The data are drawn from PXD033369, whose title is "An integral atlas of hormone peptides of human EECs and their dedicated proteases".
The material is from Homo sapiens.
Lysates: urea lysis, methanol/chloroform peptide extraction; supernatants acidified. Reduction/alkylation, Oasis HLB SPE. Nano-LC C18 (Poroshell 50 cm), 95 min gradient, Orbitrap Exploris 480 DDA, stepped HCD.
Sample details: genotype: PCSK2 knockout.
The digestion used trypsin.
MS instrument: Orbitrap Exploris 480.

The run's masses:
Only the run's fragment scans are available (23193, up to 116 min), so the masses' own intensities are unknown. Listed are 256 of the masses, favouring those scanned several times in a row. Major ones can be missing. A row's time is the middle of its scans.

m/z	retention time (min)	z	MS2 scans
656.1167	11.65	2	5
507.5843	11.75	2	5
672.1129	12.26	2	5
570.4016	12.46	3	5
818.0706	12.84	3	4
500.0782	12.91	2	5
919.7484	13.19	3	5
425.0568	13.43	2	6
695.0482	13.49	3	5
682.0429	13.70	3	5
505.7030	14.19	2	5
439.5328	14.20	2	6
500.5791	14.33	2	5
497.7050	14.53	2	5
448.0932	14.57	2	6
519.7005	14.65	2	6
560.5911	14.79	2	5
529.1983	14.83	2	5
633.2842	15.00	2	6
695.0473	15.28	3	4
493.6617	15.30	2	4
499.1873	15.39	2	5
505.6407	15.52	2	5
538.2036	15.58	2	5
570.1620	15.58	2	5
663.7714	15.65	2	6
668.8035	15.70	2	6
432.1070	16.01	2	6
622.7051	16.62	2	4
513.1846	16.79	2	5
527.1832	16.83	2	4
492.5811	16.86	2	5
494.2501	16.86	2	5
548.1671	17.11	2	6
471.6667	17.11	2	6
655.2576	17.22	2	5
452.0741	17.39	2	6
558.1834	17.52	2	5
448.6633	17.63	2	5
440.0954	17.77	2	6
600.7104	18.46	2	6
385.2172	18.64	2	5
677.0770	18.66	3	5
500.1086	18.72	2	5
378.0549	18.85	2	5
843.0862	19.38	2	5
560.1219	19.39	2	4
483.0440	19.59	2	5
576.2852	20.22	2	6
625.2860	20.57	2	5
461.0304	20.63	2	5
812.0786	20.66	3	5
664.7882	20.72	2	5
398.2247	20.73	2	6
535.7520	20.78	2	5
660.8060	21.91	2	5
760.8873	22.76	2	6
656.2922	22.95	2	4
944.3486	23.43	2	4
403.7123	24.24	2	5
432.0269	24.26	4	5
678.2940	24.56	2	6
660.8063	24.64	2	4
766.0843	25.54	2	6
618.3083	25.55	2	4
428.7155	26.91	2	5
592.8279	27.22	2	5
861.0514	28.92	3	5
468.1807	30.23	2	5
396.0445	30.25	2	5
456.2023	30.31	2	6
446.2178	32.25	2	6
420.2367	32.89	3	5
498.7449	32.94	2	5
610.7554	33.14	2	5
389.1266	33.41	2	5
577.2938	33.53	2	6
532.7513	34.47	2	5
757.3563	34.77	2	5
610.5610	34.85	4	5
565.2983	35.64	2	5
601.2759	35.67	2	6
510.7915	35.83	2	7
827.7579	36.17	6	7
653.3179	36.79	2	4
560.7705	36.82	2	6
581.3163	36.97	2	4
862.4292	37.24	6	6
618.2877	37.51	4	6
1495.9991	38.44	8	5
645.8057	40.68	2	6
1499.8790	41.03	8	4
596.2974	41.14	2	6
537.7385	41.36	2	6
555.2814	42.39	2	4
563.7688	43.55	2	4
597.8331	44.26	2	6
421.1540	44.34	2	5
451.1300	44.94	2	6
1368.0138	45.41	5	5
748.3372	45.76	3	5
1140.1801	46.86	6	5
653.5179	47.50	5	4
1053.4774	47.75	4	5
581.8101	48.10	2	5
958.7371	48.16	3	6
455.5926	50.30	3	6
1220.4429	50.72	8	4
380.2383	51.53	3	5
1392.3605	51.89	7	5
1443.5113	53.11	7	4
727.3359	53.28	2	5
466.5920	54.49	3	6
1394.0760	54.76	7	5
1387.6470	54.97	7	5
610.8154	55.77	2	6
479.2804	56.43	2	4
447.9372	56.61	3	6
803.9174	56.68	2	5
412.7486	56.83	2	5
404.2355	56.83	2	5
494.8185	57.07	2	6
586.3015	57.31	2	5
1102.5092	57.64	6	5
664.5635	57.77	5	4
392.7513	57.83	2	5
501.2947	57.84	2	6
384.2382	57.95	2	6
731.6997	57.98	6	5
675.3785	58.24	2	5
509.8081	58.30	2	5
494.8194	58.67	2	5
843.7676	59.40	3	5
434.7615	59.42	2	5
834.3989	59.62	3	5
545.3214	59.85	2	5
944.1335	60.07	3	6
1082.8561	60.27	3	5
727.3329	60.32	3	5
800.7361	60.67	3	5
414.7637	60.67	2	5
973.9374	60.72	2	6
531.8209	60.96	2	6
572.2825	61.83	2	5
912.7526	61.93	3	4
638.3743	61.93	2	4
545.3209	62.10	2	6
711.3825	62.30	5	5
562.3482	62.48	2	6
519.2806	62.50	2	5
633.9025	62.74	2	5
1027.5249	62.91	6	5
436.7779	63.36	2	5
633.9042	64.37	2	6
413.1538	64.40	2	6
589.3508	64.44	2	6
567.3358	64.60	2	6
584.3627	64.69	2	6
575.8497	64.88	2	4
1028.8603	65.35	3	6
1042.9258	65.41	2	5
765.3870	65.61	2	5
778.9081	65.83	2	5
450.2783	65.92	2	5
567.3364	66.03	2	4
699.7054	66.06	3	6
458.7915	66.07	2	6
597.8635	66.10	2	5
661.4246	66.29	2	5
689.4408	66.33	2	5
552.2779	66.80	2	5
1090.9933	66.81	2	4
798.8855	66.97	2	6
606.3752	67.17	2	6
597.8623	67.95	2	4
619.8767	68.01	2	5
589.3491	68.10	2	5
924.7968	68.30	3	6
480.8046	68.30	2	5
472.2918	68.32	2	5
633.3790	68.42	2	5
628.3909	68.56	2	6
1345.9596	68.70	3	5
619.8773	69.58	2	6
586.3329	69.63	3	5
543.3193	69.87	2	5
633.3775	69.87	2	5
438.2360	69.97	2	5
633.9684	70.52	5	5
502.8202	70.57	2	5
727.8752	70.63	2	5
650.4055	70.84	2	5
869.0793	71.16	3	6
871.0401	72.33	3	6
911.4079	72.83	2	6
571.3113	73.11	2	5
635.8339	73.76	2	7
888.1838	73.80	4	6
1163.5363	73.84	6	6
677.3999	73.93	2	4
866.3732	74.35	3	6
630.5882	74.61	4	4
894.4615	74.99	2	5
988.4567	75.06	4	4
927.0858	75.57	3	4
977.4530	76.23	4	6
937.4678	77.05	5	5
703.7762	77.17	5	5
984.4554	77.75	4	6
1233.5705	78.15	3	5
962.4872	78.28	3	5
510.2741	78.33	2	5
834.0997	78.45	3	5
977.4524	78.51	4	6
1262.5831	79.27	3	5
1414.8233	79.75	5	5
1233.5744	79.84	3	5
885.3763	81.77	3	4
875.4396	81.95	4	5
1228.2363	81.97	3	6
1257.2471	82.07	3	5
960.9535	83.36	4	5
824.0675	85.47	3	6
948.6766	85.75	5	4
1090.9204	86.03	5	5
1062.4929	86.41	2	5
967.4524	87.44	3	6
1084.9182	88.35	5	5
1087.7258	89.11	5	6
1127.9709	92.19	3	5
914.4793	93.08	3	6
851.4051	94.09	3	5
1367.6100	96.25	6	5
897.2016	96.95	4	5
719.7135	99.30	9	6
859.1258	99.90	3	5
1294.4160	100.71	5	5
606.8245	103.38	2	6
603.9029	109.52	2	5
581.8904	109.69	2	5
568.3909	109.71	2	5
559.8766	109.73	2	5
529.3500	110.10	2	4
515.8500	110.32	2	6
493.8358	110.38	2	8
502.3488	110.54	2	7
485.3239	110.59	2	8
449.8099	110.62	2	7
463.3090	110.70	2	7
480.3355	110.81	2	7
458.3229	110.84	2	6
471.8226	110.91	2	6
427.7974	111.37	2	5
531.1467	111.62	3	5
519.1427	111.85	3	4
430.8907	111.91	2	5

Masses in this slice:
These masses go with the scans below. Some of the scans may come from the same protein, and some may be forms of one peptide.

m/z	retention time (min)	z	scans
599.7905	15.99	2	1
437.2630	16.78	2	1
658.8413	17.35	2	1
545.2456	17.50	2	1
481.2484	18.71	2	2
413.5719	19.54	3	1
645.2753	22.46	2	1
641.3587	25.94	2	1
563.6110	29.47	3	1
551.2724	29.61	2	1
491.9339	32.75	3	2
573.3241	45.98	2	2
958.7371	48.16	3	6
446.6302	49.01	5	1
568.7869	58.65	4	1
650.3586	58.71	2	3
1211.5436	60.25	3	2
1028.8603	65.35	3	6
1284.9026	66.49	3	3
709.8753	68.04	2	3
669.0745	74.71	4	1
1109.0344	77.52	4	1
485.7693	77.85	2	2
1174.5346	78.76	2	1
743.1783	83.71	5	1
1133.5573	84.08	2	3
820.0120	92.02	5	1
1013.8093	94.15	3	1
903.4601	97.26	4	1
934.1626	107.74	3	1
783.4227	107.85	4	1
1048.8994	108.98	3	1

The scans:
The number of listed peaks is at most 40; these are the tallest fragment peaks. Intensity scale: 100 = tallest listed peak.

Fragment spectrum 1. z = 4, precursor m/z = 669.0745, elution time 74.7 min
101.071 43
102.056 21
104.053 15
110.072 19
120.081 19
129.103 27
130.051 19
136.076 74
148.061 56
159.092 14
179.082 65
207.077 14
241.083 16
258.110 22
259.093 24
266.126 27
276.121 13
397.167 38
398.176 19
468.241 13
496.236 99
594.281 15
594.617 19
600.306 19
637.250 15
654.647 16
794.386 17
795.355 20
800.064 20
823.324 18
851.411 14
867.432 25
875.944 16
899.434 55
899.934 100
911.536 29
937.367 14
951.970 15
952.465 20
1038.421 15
Ions assigned: {"148.061": "y1", "276.121": "y2", "875.944": "y15^2", "266.126": "b3", "397.167": "b4", "496.236": "b5", "795.355": "b8", "398.176": "b8^2", "800.064": "b22^3", "130.051": "y1-18", "258.110": "y2-18", "259.093": "y2-17", "867.432": "y15-17^2", "101.071": "a2", "468.241": "a5", "102.056": "imm(E)", "104.053": "imm(M)", "110.072": "imm(H)"}
Top candidate: AGHMVPSDQGDMALKMMRLVTQQE (90%)

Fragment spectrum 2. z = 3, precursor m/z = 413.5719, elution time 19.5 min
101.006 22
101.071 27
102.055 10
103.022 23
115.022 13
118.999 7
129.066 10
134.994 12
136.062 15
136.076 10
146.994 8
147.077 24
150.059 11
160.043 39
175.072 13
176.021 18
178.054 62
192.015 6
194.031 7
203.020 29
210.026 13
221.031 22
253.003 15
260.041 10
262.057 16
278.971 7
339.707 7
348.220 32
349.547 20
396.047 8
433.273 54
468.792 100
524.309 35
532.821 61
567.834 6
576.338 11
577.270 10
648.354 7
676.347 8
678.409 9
Ions assigned: {"348.220": "y6^2", "433.273": "y8^2", "468.792": "y9^2", "532.821": "y10^2", "576.338": "y11^2", "175.072": "b2", "678.409": "y6-17", "339.707": "y6-17^2", "524.309": "y10-17^2", "147.077": "a2", "129.066": "AG internal", "101.071": "imm(Q)"}
Top candidate: SSQAGIPVRAPR (90%)

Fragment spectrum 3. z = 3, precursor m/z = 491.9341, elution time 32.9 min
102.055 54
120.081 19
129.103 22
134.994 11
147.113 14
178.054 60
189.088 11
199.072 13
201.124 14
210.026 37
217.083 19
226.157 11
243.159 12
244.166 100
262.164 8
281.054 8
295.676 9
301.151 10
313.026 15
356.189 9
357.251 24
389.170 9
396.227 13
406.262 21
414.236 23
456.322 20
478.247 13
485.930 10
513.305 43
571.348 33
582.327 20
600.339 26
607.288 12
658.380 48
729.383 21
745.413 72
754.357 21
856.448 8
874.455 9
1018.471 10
Ions assigned: {"147.113": "y1", "244.166": "y2", "357.251": "y3", "456.322": "y4", "571.348": "y5", "658.380": "y6", "745.413": "y7", "874.455": "y8", "301.151": "b3", "414.236": "b4", "513.305": "b5", "600.339": "b6", "729.383": "b7", "1018.471": "b10", "129.103": "y1-18", "226.157": "y2-18", "856.448": "y8-18", "396.227": "b4-18", "582.327": "b6-18", "356.189": "b7-18^2", "485.930": "precursor-18^3", "189.088": "SE-28 internal", "199.072": "SE-18 internal", "217.083": "SE internal", "389.170": "SSDV internal", "102.055": "imm(E)"}
Top candidate: DGKLVSESSDVLPK (99%)

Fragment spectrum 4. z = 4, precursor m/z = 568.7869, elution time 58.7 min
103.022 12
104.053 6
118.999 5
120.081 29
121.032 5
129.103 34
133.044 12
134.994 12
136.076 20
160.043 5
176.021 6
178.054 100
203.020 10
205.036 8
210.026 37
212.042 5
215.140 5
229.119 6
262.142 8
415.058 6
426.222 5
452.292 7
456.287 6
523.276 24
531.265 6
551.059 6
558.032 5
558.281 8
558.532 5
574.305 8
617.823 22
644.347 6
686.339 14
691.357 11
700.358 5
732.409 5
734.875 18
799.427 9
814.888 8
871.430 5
Ions assigned: {"426.222": "y4", "523.276": "y5", "262.142": "y5^2", "686.339": "y6", "799.427": "y7", "574.305": "y10^2", "617.823": "y11^2", "691.357": "y12^2", "734.875": "y13^2", "814.888": "y14^2", "871.430": "y15^2", "531.265": "b4", "644.347": "b5", "104.053": "imm(M)", "120.081": "imm(F)", "133.044": "imm(C(cam))", "136.076": "imm(Y)"}
Top candidate: [+43.0058]-MKVELC[+57.0215]SFSGYKIYPGHGR (80%) / anything else (20%)

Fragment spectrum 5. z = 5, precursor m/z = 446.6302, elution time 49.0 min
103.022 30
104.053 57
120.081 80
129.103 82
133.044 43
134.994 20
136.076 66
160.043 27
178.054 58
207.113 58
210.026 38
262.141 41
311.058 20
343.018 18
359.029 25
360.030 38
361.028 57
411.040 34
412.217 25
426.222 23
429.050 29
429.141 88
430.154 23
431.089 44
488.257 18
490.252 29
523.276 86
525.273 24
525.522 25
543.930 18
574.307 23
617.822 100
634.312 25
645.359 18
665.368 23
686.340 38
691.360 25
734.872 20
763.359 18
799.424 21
Ions assigned: {"426.222": "y4", "523.276": "y5", "262.141": "y5^2", "686.340": "y6", "799.424": "y7", "574.307": "y10^2", "617.822": "y11^2", "412.217": "y11^3", "691.360": "y12^2", "734.872": "y13^2", "490.252": "y13^3", "488.257": "b4", "104.053": "imm(M)", "120.081": "imm(F)", "133.044": "imm(C(cam))", "136.076": "imm(Y)"}
Top candidate: MKVELC[+57.0215]SFSGYKIYPGHGR (99%)

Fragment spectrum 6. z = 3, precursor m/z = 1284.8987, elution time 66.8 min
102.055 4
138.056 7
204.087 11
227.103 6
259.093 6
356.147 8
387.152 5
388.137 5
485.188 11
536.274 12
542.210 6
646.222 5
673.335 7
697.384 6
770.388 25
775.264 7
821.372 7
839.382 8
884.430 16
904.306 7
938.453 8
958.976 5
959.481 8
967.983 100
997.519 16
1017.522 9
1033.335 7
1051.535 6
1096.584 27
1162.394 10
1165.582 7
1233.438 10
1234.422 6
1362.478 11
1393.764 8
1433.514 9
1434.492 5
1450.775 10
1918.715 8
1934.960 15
Ions assigned: {"536.274": "y5", "673.335": "y6", "770.388": "y7", "884.430": "y8", "997.519": "y9", "1096.584": "y10", "1393.764": "y13", "697.384": "y13^2", "1450.775": "y14", "1934.960": "y18", "967.983": "y18^2", "1017.522": "y19^2", "259.093": "b2", "388.137": "b3", "646.222": "b5", "775.264": "b6", "904.306": "b7", "1162.394": "b9", "1233.438": "b10", "1362.478": "b11", "1433.514": "b12", "1918.715": "b17", "958.976": "y18-18^2", "959.481": "y18-17^2", "102.055": "a1", "227.103": "PE internal", "356.147": "PEE internal", "387.152": "EAGE internal", "485.188": "PEEE internal", "542.210": "PEEEG internal"}
Top candidate: EEEEEEEEEAEAGEEAVPEEEGPTVVLNPHPSLGY (99%)

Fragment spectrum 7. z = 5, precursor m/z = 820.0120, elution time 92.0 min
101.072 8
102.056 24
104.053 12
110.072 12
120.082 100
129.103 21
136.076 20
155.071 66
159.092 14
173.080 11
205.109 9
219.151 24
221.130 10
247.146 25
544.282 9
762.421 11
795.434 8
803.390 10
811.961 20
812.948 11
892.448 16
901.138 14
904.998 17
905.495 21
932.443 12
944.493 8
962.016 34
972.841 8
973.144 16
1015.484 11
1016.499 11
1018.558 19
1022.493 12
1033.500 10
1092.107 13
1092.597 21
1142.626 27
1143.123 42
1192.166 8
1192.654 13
Ions assigned: {"811.961": "y15^2", "904.998": "y16^2", "962.016": "y17^2", "1018.558": "y18^2", "1092.107": "y19^2", "1142.626": "y20^2", "1192.166": "y21^2", "972.841": "y26^3", "247.146": "b2", "803.390": "b8", "932.443": "b9", "1033.500": "b10", "129.103": "y1-18", "1015.484": "b10-18", "219.151": "a2", "102.056": "imm(E)", "104.053": "imm(M)", "110.072": "imm(H)", "120.082": "imm(F)", "159.092": "imm(W)", "905.495": "y16^2+i", "1143.123": "y20^2+i"}
Top candidate: VFIEGADAETFSEGEMVTFINWGNLNITKIHKNADGK (90%)

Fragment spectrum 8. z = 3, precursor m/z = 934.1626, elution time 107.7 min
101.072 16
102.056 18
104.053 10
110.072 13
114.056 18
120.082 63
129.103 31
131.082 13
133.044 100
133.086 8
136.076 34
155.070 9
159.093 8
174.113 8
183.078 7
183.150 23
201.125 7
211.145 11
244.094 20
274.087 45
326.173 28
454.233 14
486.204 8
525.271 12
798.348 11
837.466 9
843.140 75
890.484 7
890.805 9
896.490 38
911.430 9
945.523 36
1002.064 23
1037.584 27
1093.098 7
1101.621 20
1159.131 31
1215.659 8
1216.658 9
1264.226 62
Ions assigned: {"1002.064": "y18^2", "1037.584": "y19^2", "1101.621": "y20^2", "1159.131": "y21^2", "1215.659": "y22^2", "114.056": "b1", "274.087": "b2", "798.348": "b7", "911.430": "b8", "945.523": "b17^2", "129.103": "y1-18", "1093.098": "y20-17^2", "326.173": "PLD internal", "454.233": "PLDQ internal", "486.204": "C[+57.0215]PLD internal", "525.271": "PLDQA internal", "101.072": "imm(Q)", "102.056": "imm(E)", "110.072": "imm(H)", "120.082": "imm(F)", "133.044": "imm(C(cam))", "136.076": "imm(Y)"}
Top candidate: [+42.0106]-AC[+57.0215]PLDQAIGLLVAIFHKYSGREGDK (90%)

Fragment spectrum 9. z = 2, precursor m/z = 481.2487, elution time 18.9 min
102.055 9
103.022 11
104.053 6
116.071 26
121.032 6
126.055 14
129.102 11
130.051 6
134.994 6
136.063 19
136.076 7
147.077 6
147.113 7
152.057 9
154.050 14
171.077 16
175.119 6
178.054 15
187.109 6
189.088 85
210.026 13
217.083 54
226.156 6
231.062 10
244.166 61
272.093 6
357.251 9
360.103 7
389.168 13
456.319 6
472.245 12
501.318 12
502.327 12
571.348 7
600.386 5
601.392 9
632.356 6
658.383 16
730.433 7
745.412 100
Against scan 3, this peptide measures about 512.30 Da lighter. Shared peaks include scan 3's y1, y2, y3, y4, y5, y6 and y7. Shifted by that mass: that scan's b7 to 217.083 (b2 here).
Ions assigned: {"147.113": "y1", "244.166": "y2", "357.251": "y3", "456.319": "y4", "571.348": "y5", "658.383": "y6", "745.412": "y7", "217.083": "b2", "129.102": "y1-18", "226.156": "y2-18", "189.088": "a2", "472.245": "precursor-18^2", "389.168": "SSDV internal", "102.055": "imm(E)"}
Top candidate: SESSDVLPK (99%)

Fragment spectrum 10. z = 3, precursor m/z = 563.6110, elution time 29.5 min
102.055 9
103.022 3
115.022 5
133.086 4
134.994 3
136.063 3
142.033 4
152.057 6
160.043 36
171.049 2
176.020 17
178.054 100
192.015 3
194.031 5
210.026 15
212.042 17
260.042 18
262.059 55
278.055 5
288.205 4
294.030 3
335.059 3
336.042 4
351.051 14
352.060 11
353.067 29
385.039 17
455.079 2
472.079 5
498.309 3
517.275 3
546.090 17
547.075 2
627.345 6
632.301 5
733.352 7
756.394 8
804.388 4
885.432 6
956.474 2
Ions assigned: {"288.205": "y2", "517.275": "y4", "632.301": "y5", "733.352": "y6", "804.388": "y7", "498.309": "b4", "627.345": "b5", "756.394": "b6", "885.432": "b7", "956.474": "b8", "102.055": "imm(E)"}
Top candidate: RLLDEEEATDNDLR (90%)

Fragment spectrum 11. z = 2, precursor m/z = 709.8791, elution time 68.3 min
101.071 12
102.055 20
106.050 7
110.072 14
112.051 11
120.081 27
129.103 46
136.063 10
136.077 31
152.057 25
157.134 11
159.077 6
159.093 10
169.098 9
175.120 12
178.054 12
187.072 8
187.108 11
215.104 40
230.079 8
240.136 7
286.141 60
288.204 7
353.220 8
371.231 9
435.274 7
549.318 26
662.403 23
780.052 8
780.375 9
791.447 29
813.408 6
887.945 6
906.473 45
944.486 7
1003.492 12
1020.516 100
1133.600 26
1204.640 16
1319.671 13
Ions assigned: {"175.120": "y1", "288.204": "y2", "435.274": "y3", "549.318": "y4", "662.403": "y5", "791.447": "y6", "906.473": "y7", "1020.516": "y8", "1133.600": "y9", "1204.640": "y10", "1319.671": "y11", "215.104": "b2", "286.141": "b3", "1003.492": "y8-17", "187.108": "a2", "159.077": "DA-28 internal", "187.072": "DA internal", "230.079": "ND internal", "102.055": "imm(E)", "120.081": "imm(F)"}
Top candidate: VDALNDEINFLR (99%)

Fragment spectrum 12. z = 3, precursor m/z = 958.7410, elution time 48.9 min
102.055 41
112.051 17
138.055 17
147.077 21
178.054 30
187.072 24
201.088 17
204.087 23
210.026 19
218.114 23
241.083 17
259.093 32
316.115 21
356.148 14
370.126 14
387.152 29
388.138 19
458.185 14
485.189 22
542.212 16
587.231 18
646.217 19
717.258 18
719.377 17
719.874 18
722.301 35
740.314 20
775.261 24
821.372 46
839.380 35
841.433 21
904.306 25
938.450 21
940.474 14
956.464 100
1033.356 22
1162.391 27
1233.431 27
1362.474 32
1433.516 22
Against scan 6, this peptide measures about 978.47 Da lighter. Recurring here: that scan's b3, b5, b6, b7, b9, b10, b11 and b12.
Ions assigned: {"956.464": "y9", "259.093": "b2", "388.138": "b3", "646.217": "b5", "775.261": "b6", "904.306": "b7", "1033.356": "b8", "1162.391": "b9", "1233.431": "b10", "1362.474": "b11", "1433.516": "b12", "938.450": "y9-18", "241.083": "b2-18", "370.126": "b3-18", "102.055": "a1", "187.072": "GE internal", "201.088": "EA internal", "316.115": "GEE internal", "356.148": "PEE internal", "387.152": "EAGE internal", "485.189": "PEEE internal", "542.212": "PEEEG internal"}
Top candidate: EEEEEEEEEAEAGEEAVPEEEGPTVV (90%)

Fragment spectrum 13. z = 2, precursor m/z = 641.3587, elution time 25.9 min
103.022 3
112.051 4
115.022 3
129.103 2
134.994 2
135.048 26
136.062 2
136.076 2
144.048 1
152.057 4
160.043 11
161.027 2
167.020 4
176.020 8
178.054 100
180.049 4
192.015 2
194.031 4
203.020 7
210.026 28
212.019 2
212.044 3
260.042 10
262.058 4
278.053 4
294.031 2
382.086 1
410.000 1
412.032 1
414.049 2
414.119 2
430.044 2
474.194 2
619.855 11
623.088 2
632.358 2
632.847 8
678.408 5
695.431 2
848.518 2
Ions assigned: {"695.431": "y6", "474.194": "b5", "678.408": "y6-17", "848.518": "y8-17", "632.358": "precursor-18^2", "632.847": "precursor-17^2"}
Top candidate: [+43.0058]-SSQAGIPVRAPR (35%) / anything else (65%)

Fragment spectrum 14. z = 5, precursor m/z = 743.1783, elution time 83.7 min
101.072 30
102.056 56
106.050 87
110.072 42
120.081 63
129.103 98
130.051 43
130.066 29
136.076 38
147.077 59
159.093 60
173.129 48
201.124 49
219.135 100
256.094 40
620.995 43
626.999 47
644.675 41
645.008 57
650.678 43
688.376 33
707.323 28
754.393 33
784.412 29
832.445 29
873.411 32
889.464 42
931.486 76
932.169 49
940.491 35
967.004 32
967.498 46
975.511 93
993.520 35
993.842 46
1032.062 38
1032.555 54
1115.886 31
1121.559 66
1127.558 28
Ions assigned: none
Top candidate: unknown

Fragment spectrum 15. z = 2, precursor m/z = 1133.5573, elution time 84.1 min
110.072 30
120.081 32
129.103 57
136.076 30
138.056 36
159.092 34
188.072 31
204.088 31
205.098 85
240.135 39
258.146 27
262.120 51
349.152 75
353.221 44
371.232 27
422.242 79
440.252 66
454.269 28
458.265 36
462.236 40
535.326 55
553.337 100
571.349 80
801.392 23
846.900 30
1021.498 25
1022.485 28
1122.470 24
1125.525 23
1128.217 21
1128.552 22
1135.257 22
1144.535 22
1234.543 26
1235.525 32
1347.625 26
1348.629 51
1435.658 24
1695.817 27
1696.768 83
Ions assigned: {"205.098": "y1", "262.120": "y2", "349.152": "y3", "462.236": "y4", "258.146": "b3", "371.232": "b4", "458.265": "b5", "571.349": "b6", "240.135": "b3-18", "353.221": "b4-18", "440.252": "b5-18", "553.337": "b6-18", "159.092": "imm(W)"}
Top candidate: VASISLPTSC[+57.0215]ASAGTQC[+57.0215]LISGW (90%)

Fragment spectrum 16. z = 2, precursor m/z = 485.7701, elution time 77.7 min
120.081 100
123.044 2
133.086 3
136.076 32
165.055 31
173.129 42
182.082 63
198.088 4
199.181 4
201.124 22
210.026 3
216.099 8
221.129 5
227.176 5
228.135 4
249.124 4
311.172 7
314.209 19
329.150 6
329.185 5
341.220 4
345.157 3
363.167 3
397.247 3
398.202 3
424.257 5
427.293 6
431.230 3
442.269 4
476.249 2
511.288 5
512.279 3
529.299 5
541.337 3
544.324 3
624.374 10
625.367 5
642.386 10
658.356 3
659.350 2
Ions assigned: {"182.082": "y1", "329.150": "y2", "201.124": "b2", "314.209": "b3", "427.293": "b4", "541.337": "b5", "642.386": "b6", "624.374": "b6-18", "173.129": "a2", "198.088": "NT-18 internal", "199.181": "LI-28 internal", "216.099": "NT internal", "221.129": "TF-28 internal", "227.176": "LI internal", "228.135": "IN internal", "249.124": "TF internal", "311.172": "INT-18 internal", "329.185": "INT internal", "341.220": "IIN internal", "345.157": "NTF-18 internal", "363.167": "NTF internal", "442.269": "IINT internal", "476.249": "INTF internal", "120.081": "imm(F)", "136.076": "imm(Y)"}
Top candidate: SLIINTFY (99%)

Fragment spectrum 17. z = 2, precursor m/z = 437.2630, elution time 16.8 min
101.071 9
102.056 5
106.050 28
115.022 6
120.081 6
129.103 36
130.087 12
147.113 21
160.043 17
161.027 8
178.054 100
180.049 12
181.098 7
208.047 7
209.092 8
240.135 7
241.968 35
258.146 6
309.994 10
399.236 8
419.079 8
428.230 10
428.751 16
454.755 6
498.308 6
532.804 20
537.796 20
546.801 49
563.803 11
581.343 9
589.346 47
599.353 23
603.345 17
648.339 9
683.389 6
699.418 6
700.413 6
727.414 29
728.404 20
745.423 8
Ions assigned: {"147.113": "y1", "399.236": "b3", "498.308": "b4", "599.353": "b5", "727.414": "b6", "129.103": "y1-18", "130.087": "y1-17", "258.146": "y2-17", "581.343": "b5-18", "102.056": "a1", "699.418": "a6", "428.751": "precursor-17^2", "101.071": "imm(Q)"}
Top candidate: [+42.0106]-SIRVTQK (99%)

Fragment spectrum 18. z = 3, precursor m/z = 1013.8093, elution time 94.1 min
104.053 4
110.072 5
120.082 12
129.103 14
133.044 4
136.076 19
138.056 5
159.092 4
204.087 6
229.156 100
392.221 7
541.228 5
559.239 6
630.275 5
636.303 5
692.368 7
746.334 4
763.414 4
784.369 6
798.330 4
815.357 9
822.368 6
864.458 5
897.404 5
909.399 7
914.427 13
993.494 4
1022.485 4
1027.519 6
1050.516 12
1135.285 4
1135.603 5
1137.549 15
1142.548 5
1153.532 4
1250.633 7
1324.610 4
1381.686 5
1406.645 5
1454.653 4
Ions assigned: {"229.156": "y2", "392.221": "y3", "692.368": "y6", "763.414": "y7", "864.458": "y8", "993.494": "y9", "1050.516": "y10", "1137.549": "y11", "1250.633": "y12", "1381.686": "y13", "559.239": "b6", "630.275": "b7", "815.357": "b9", "914.427": "b10", "1027.519": "b11", "1142.548": "b12", "1324.610": "b27^2", "1454.653": "b29^2", "541.228": "b6-18", "798.330": "b9-17", "897.404": "b10-17", "104.053": "imm(M)", "133.044": "imm(C(cam))", "136.076": "imm(Y)"}
Top candidate: AEGSDVANAVLDGADC[+57.0215]IMLSGETAKGDYPL (99%)

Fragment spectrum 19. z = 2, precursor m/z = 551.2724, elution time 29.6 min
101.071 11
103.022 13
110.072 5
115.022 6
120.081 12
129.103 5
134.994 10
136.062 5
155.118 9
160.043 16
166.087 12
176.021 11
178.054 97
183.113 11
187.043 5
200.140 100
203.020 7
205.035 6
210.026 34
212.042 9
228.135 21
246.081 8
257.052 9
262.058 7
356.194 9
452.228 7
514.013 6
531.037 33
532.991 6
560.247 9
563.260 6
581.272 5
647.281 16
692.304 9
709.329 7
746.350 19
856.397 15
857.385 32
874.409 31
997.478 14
Ions assigned: {"166.087": "y1", "560.247": "y4", "647.281": "y5", "746.350": "y6", "874.409": "y7", "228.135": "b2", "356.194": "b3", "856.397": "y7-18", "857.385": "y7-17", "200.140": "a2", "452.228": "QVSH internal", "101.071": "imm(Q)", "110.072": "imm(H)", "120.081": "imm(F)"}
Top candidate: NIQVSHQEF (99%)

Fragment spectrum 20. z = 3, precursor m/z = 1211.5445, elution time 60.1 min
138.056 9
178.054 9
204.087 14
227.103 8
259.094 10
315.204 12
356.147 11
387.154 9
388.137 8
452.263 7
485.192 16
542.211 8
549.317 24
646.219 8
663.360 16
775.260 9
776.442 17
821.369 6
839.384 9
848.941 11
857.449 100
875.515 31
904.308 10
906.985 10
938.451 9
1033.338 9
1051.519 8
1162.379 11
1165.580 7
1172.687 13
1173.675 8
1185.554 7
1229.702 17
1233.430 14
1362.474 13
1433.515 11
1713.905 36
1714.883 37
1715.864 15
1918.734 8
Against scan 6, this peptide measures about 220.06 Da lighter. The peaks in common include scan 6's b5, b6, b7, b9, b10, b11, b12 and b17. Moved by the same mass: that scan's y18 to 1714.883 (y16 here).
Ions assigned: {"1173.675": "y11", "1714.883": "y16", "259.094": "b2", "388.137": "b3", "646.219": "b5", "775.260": "b6", "904.308": "b7", "1033.338": "b8", "1162.379": "b9", "1233.430": "b10", "1362.474": "b11", "1433.515": "b12", "1918.734": "b17", "848.941": "y16-18^2", "356.147": "PEE internal", "387.154": "EAGE internal", "485.192": "PEEE internal", "542.211": "PEEEG internal"}
Top candidate: EEEEEEEEEAEAGEEAVPEEEGPTVVLNPHPSL (90%)

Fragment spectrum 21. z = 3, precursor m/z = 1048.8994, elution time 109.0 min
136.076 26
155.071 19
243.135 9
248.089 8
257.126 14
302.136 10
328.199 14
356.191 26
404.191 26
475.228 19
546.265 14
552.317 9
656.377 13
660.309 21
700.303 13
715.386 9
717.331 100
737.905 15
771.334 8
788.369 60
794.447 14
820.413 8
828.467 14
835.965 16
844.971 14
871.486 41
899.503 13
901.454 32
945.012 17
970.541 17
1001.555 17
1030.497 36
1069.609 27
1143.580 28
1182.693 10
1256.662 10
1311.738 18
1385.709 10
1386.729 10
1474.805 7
Ions assigned: {"248.089": "y2", "404.191": "y3", "475.228": "y4", "546.265": "y5", "660.309": "y6", "717.331": "y7", "788.369": "y8", "901.454": "y9", "1030.497": "y10", "1143.580": "y11", "1256.662": "y12", "1385.709": "y13", "356.191": "b5", "552.317": "b7", "715.386": "b8", "828.467": "b9", "899.503": "b10", "970.541": "b11", "1069.609": "b12", "1182.693": "b13", "1311.738": "b14", "1474.805": "b15", "700.303": "y7-17", "1386.729": "y26-17^2", "328.199": "a5", "243.135": "LE internal", "257.126": "NAA internal", "302.136": "TAE internal", "136.076": "imm(Y)"}
Top candidate: VGAGAPVYLAAVLEYLTAEILELAGNAARDN (99%)

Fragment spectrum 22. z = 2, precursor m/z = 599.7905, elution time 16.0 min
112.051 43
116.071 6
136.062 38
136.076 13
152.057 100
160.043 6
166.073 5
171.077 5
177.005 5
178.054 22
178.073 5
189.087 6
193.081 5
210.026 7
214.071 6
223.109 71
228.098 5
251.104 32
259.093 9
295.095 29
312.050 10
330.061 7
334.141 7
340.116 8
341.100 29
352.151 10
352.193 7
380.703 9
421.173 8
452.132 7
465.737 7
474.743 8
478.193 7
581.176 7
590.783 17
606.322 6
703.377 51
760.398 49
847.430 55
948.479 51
Ions assigned: {"193.081": "y2", "606.322": "y6", "703.377": "y7", "352.193": "y7^2", "760.398": "y8", "380.703": "y8^2", "847.430": "y9", "948.479": "y10", "474.743": "y10^2", "251.104": "b2", "352.151": "b3", "465.737": "y10-18^2", "334.141": "b3-18", "421.173": "b4-18", "478.193": "b5-18", "223.109": "a2", "590.783": "precursor-18^2", "171.077": "TS-18 internal", "189.087": "TS internal", "136.076": "imm(Y)"}
Top candidate: SYTSGPGSRISS (99%)

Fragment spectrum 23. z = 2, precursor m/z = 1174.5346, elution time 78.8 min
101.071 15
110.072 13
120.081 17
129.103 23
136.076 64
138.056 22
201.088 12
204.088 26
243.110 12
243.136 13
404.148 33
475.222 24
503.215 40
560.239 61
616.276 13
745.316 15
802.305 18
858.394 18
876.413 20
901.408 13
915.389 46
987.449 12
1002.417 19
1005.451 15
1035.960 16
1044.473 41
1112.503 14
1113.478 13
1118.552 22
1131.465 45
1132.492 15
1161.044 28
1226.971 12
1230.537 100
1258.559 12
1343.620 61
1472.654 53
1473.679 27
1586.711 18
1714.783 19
Ions assigned: {"876.413": "y8", "1005.451": "y9", "1118.552": "y10", "802.305": "b7", "915.389": "b8", "1002.417": "b9", "1131.465": "b10", "1230.537": "b11", "1343.620": "b12", "1472.654": "b13", "1586.711": "b14", "1714.783": "b15", "901.408": "b16^2", "1044.473": "b19^2", "243.136": "y2-18", "858.394": "y8-18", "987.449": "y9-18", "1113.478": "b10-18", "1035.960": "b19-17^2", "201.088": "AE internal", "243.110": "NQ internal", "101.071": "imm(Q)", "110.072": "imm(H)", "120.081": "imm(F)"}
Top candidate: HSGFEDELSEVLENQSSQAEL (99%)

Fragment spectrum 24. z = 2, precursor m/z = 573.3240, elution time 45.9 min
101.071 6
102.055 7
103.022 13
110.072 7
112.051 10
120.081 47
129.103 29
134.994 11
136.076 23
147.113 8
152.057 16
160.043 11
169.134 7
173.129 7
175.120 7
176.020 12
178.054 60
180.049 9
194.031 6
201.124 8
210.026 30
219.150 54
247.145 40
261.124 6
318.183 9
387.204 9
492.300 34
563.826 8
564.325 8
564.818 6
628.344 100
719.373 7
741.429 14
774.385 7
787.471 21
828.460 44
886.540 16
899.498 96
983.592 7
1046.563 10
Ions assigned: {"175.120": "y1", "628.344": "y5", "741.429": "y6", "828.460": "y7", "899.498": "y8", "1046.563": "y9", "247.145": "b2", "318.183": "b3", "387.204": "b4-18", "219.150": "a2", "173.129": "SL-28 internal", "201.124": "SL internal", "101.071": "imm(Q)", "102.055": "imm(E)", "120.081": "imm(F)"}
Top candidate: VFASLPQVER (99%)

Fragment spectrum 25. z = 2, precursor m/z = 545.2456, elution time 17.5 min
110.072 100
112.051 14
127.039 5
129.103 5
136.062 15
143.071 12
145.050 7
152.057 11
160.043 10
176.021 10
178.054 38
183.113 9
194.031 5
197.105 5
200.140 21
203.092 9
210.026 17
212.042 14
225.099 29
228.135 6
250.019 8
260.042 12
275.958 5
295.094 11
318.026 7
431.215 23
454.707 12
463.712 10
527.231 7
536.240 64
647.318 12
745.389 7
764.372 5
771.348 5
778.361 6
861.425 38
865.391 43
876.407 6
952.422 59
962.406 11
Ions assigned: {"647.318": "y5", "778.361": "y6", "865.391": "y7", "952.422": "y8", "225.099": "b2", "454.707": "b8^2", "197.105": "a2", "536.240": "precursor-18^2", "110.072": "imm(H)"}
Top candidate: HSSMPRPDY (99%)

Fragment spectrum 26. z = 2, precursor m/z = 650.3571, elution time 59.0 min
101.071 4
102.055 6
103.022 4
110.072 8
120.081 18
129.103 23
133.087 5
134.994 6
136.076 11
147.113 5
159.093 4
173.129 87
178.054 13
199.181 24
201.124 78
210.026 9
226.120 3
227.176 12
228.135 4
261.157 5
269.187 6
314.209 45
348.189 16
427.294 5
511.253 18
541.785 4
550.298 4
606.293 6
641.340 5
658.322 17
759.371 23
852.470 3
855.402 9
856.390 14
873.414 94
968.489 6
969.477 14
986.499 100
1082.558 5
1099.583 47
Against scan 16, this peptide measures about 329.17 Da heavier. Shared peaks include scan 16's b2, b3 and b4. Moved by the same mass: scan 16's y1 to 511.253 (y4 here), y2 to 658.322 (y5 here).
Ions assigned: {"147.113": "y1", "261.157": "y2", "348.189": "y3", "511.253": "y4", "658.322": "y5", "759.371": "y6", "873.414": "y7", "986.499": "y8", "1099.583": "y9", "550.298": "y9^2", "201.124": "b2", "314.209": "b3", "427.294": "b4", "129.103": "y1-18", "855.402": "y7-18", "856.390": "y7-17", "968.489": "y8-18", "969.477": "y8-17", "1082.558": "y9-17", "541.785": "y9-17^2", "173.129": "a2", "199.181": "LI-28 internal", "227.176": "LI internal", "228.135": "IN internal", "120.081": "imm(F)", "136.076": "imm(Y)"}
Top candidate: SLIINTFYSNK (99%)

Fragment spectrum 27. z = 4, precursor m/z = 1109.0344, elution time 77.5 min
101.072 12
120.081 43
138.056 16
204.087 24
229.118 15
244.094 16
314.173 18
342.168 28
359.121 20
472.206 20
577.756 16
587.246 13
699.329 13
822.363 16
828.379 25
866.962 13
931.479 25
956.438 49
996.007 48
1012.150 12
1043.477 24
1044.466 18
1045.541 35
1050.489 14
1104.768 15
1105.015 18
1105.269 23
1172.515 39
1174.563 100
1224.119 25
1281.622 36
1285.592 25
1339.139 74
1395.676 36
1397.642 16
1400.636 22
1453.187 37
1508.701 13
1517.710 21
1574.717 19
Ions assigned: none
Top candidate: none found

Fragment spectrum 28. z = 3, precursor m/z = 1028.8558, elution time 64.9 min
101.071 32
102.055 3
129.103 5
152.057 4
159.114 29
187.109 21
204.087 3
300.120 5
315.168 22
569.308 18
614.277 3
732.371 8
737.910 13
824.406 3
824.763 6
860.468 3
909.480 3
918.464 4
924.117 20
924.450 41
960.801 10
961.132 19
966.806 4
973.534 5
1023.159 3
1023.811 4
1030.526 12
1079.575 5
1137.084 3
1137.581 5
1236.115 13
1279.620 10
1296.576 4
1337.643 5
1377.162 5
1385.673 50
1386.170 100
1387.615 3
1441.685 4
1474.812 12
Ions assigned: {"569.308": "y5", "732.371": "y6", "860.468": "y7", "1474.812": "y13", "737.910": "y13^2", "1079.575": "y19^2", "1137.084": "y20^2", "187.109": "b2", "315.168": "b3", "614.277": "b6", "159.114": "a2", "300.120": "PDS internal", "101.071": "imm(Q)", "102.055": "imm(E)", "1137.581": "y20^2+i"}
Top candidate: SVQPDSPTDVNQENVPSFGILKYPPRAE (90%)

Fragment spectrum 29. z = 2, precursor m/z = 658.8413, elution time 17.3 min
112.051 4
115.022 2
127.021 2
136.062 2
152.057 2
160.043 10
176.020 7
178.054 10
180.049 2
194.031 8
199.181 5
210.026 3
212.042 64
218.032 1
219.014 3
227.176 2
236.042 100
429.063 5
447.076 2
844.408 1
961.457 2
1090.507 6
Ions assigned: {"961.457": "y8", "1090.507": "y9", "227.176": "b2", "199.181": "a2"}
Top candidate: IIEDQQESLNK (60%) / anything else (40%)

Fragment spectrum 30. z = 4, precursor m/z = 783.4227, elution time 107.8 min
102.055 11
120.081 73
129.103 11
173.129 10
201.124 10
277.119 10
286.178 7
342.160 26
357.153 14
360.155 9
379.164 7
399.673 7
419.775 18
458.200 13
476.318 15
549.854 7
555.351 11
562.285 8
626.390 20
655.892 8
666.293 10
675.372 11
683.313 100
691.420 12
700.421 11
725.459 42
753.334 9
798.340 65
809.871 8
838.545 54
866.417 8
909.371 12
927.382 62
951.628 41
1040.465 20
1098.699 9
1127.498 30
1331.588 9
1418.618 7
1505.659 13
Ions assigned: {"357.153": "y3", "458.200": "y4", "683.313": "y6", "342.160": "y6^2", "798.340": "y7", "399.673": "y7^2", "927.382": "y8", "1040.465": "y9", "1127.498": "y10", "1331.588": "y12", "666.293": "y12^2", "1418.618": "y13", "1505.659": "y14", "753.334": "y14^2", "809.871": "y15^2", "866.417": "y16^2", "626.390": "b6", "725.459": "b7", "838.545": "b8", "419.775": "b8^2", "951.628": "b9", "476.318": "b9^2", "1098.699": "b10", "549.854": "b10^2", "700.421": "b13^2", "909.371": "y8-18", "655.892": "b12-18^2", "173.129": "LS-28 internal", "201.124": "LS internal", "277.119": "FE internal", "286.178": "TAL internal", "379.164": "SSGF internal", "102.055": "imm(E)", "120.081": "imm(F)"}
Top candidate: AVKDLVVLLFETALLSSGFSLEDPQTHSN (99%)

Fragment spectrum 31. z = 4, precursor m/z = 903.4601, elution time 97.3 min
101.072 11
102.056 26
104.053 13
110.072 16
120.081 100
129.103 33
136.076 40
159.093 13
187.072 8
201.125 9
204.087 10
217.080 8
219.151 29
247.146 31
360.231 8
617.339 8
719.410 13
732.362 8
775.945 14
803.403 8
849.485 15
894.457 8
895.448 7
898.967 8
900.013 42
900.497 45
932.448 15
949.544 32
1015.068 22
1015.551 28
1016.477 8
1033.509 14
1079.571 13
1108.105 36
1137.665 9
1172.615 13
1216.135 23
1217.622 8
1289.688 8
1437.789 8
Against scan 7, this peptide measures about 485.21 Da lighter. The peaks in common include scan 7's b2, b8, b9 and b10. Moved by the same mass, divided by the ion's charge: that scan's y17^2 to 719.410 (y12^2 here), y18^2 to 775.945 (y13^2 here), y19^2 to 849.485 (y14^2 here), y20^2 to 900.013 (y15^2 here), y21^2 to 949.544 (y16^2 here).
Ions assigned: {"1137.665": "y10", "1437.789": "y12", "719.410": "y12^2", "775.945": "y13^2", "849.485": "y14^2", "900.013": "y15^2", "949.544": "y16^2", "1015.068": "y17^2", "1079.571": "y18^2", "1108.105": "y19^2", "1172.615": "y20^2", "1216.135": "y21^2", "1289.688": "y22^2", "247.146": "b2", "360.231": "b3", "617.339": "b6", "732.362": "b7", "803.403": "b8", "932.448": "b9", "1033.509": "b10", "129.103": "y1-18", "219.151": "a2", "898.967": "precursor-18^4", "187.072": "EG internal", "201.125": "VT internal", "102.056": "imm(E)", "104.053": "imm(M)", "110.072": "imm(H)", "120.081": "imm(F)", "159.093": "imm(W)"}
Top candidate: VFIEGADAETFSEGEMVTFINWGNLNITKIHK (99%)

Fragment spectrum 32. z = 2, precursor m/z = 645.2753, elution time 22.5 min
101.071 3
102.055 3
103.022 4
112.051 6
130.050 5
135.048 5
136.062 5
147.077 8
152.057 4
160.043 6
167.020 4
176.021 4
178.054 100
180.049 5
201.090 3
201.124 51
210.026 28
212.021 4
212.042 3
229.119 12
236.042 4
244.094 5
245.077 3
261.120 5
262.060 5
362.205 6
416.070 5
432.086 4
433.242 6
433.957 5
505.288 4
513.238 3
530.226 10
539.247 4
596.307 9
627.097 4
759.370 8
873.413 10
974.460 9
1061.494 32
Ions assigned: {"147.077": "y1", "261.120": "y2", "201.090": "b2", "130.050": "y1-17", "244.094": "y2-17", "539.247": "b5-18", "102.055": "a1", "101.071": "imm(Q)"}
Top candidate: EALQDVEDENQ (90%)
Likely co-fragmented peptide: DISTNYYASQK (2+, m/z 645.31): b2 229.119, y3 362.205, y4 433.242, y5 596.307, y6 759.370, y7 873.413, y8 974.460, y9 1061.494

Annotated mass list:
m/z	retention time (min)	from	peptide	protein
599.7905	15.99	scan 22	SYTSGPGSRISS	KRT8 (or a close relative)
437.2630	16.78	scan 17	[+42.0106]-SIRVTQK	KRT8 (or a close relative)
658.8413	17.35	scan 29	IIEDQQESLNK (uncertain)	SSB, if the peptide is right
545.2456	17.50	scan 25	HSSMPRPDY	MUC13
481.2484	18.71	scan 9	SESSDVLPK	KRT8 (or a close relative)
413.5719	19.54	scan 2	SSQAGIPVRAPR	NPW
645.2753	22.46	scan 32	EALQDVEDENQ	YWHAE
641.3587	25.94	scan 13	[+43.0058]-SSQAGIPVRAPR (only a guess)	NPW, if the peptide is right
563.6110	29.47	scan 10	RLLDEEEATDNDLR	PDCD6IP
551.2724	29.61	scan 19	NIQVSHQEF	PDCD6IP
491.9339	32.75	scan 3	DGKLVSESSDVLPK	KRT8 (or a close relative)
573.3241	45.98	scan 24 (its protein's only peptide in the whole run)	VFASLPQVER	WDR1 (rests on one peptide)
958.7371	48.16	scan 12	EEEEEEEEEAEAGEEAVPEEEGPTVV	CHGA
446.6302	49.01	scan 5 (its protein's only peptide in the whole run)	MKVELC[+57.0215]SFSGYKIYPGHGR	RPL24 (rests on one peptide)
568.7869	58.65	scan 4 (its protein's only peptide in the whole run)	[+43.0058]-MKVELC[+57.0215]SFSGYKIYPGHGR (uncertain)	RPL24, if the peptide is right (rests on one peptide)
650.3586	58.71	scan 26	SLIINTFYSNK	HSP90AB1 (or a close relative)
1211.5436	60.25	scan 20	EEEEEEEEEAEAGEEAVPEEEGPTVVLNPHPSL	CHGA
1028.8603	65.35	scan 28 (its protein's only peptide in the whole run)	SVQPDSPTDVNQENVPSFGILKYPPRAE	TAC3 (rests on one peptide)
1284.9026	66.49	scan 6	EEEEEEEEEAEAGEEAVPEEEGPTVVLNPHPSLGY	CHGA
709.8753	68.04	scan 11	VDALNDEINFLR	KRT7 (or a close relative)
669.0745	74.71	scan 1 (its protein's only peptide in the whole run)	AGHMVPSDQGDMALKMMRLVTQQE	SCPEP1 (rests on one peptide)
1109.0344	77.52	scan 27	no label	-
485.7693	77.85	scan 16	SLIINTFY	HSP90AB1 (or a close relative)
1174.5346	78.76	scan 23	HSGFEDELSEVLENQSSQAEL	CHGA
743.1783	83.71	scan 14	no label	-
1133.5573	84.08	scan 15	VASISLPTSC[+57.0215]ASAGTQC[+57.0215]LISGW	PRSS1 of Bos taurus, a contaminant
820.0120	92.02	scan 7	VFIEGADAETFSEGEMVTFINWGNLNITKIHKNADGK	EPRS1
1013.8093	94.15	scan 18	AEGSDVANAVLDGADC[+57.0215]IMLSGETAKGDYPL	PKM
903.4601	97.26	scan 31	VFIEGADAETFSEGEMVTFINWGNLNITKIHK	EPRS1
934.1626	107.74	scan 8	[+42.0106]-AC[+57.0215]PLDQAIGLLVAIFHKYSGREGDK	S100A6
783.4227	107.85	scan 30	AVKDLVVLLFETALLSSGFSLEDPQTHSN	HSP90AB1 (or a close relative)
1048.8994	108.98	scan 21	VGAGAPVYLAAVLEYLTAEILELAGNAARDN	H2AC6 (or a close relative)

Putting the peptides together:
- Scans 3, 9, 17 and 22: 4 peptides of Keratin, type II cytoskeletal 8 (KRT8, P05787). These scans cover residues 2-8, 24-35 and 470-483 of its 483 residues.
- Scans 6, 12, 20 and 23: 4 peptides of Chromogranin-A (CHGA, P10645). These scans cover residues 97-117 and 228-262 of its 457 residues.
- Scans 7 and 31: 2 peptides of Bifunctional glutamate/proline--tRNA ligase (EPRS1, P07814). These scans cover residues 550-586 of its 1512 residues.
- Scans 10 and 19: 2 peptides of Programmed cell death 6-interacting protein (PDCD6IP, Q8WUM4). These scans cover residues 456-469 and 628-636 of its 868 residues.
- Scans 16, 26 and 30: 3 peptides of Heat shock protein HSP 90-beta (HSP90AB1, P08238). These scans cover residues 26-36 and 650-678 of its 724 residues. Each could also come from a close relative.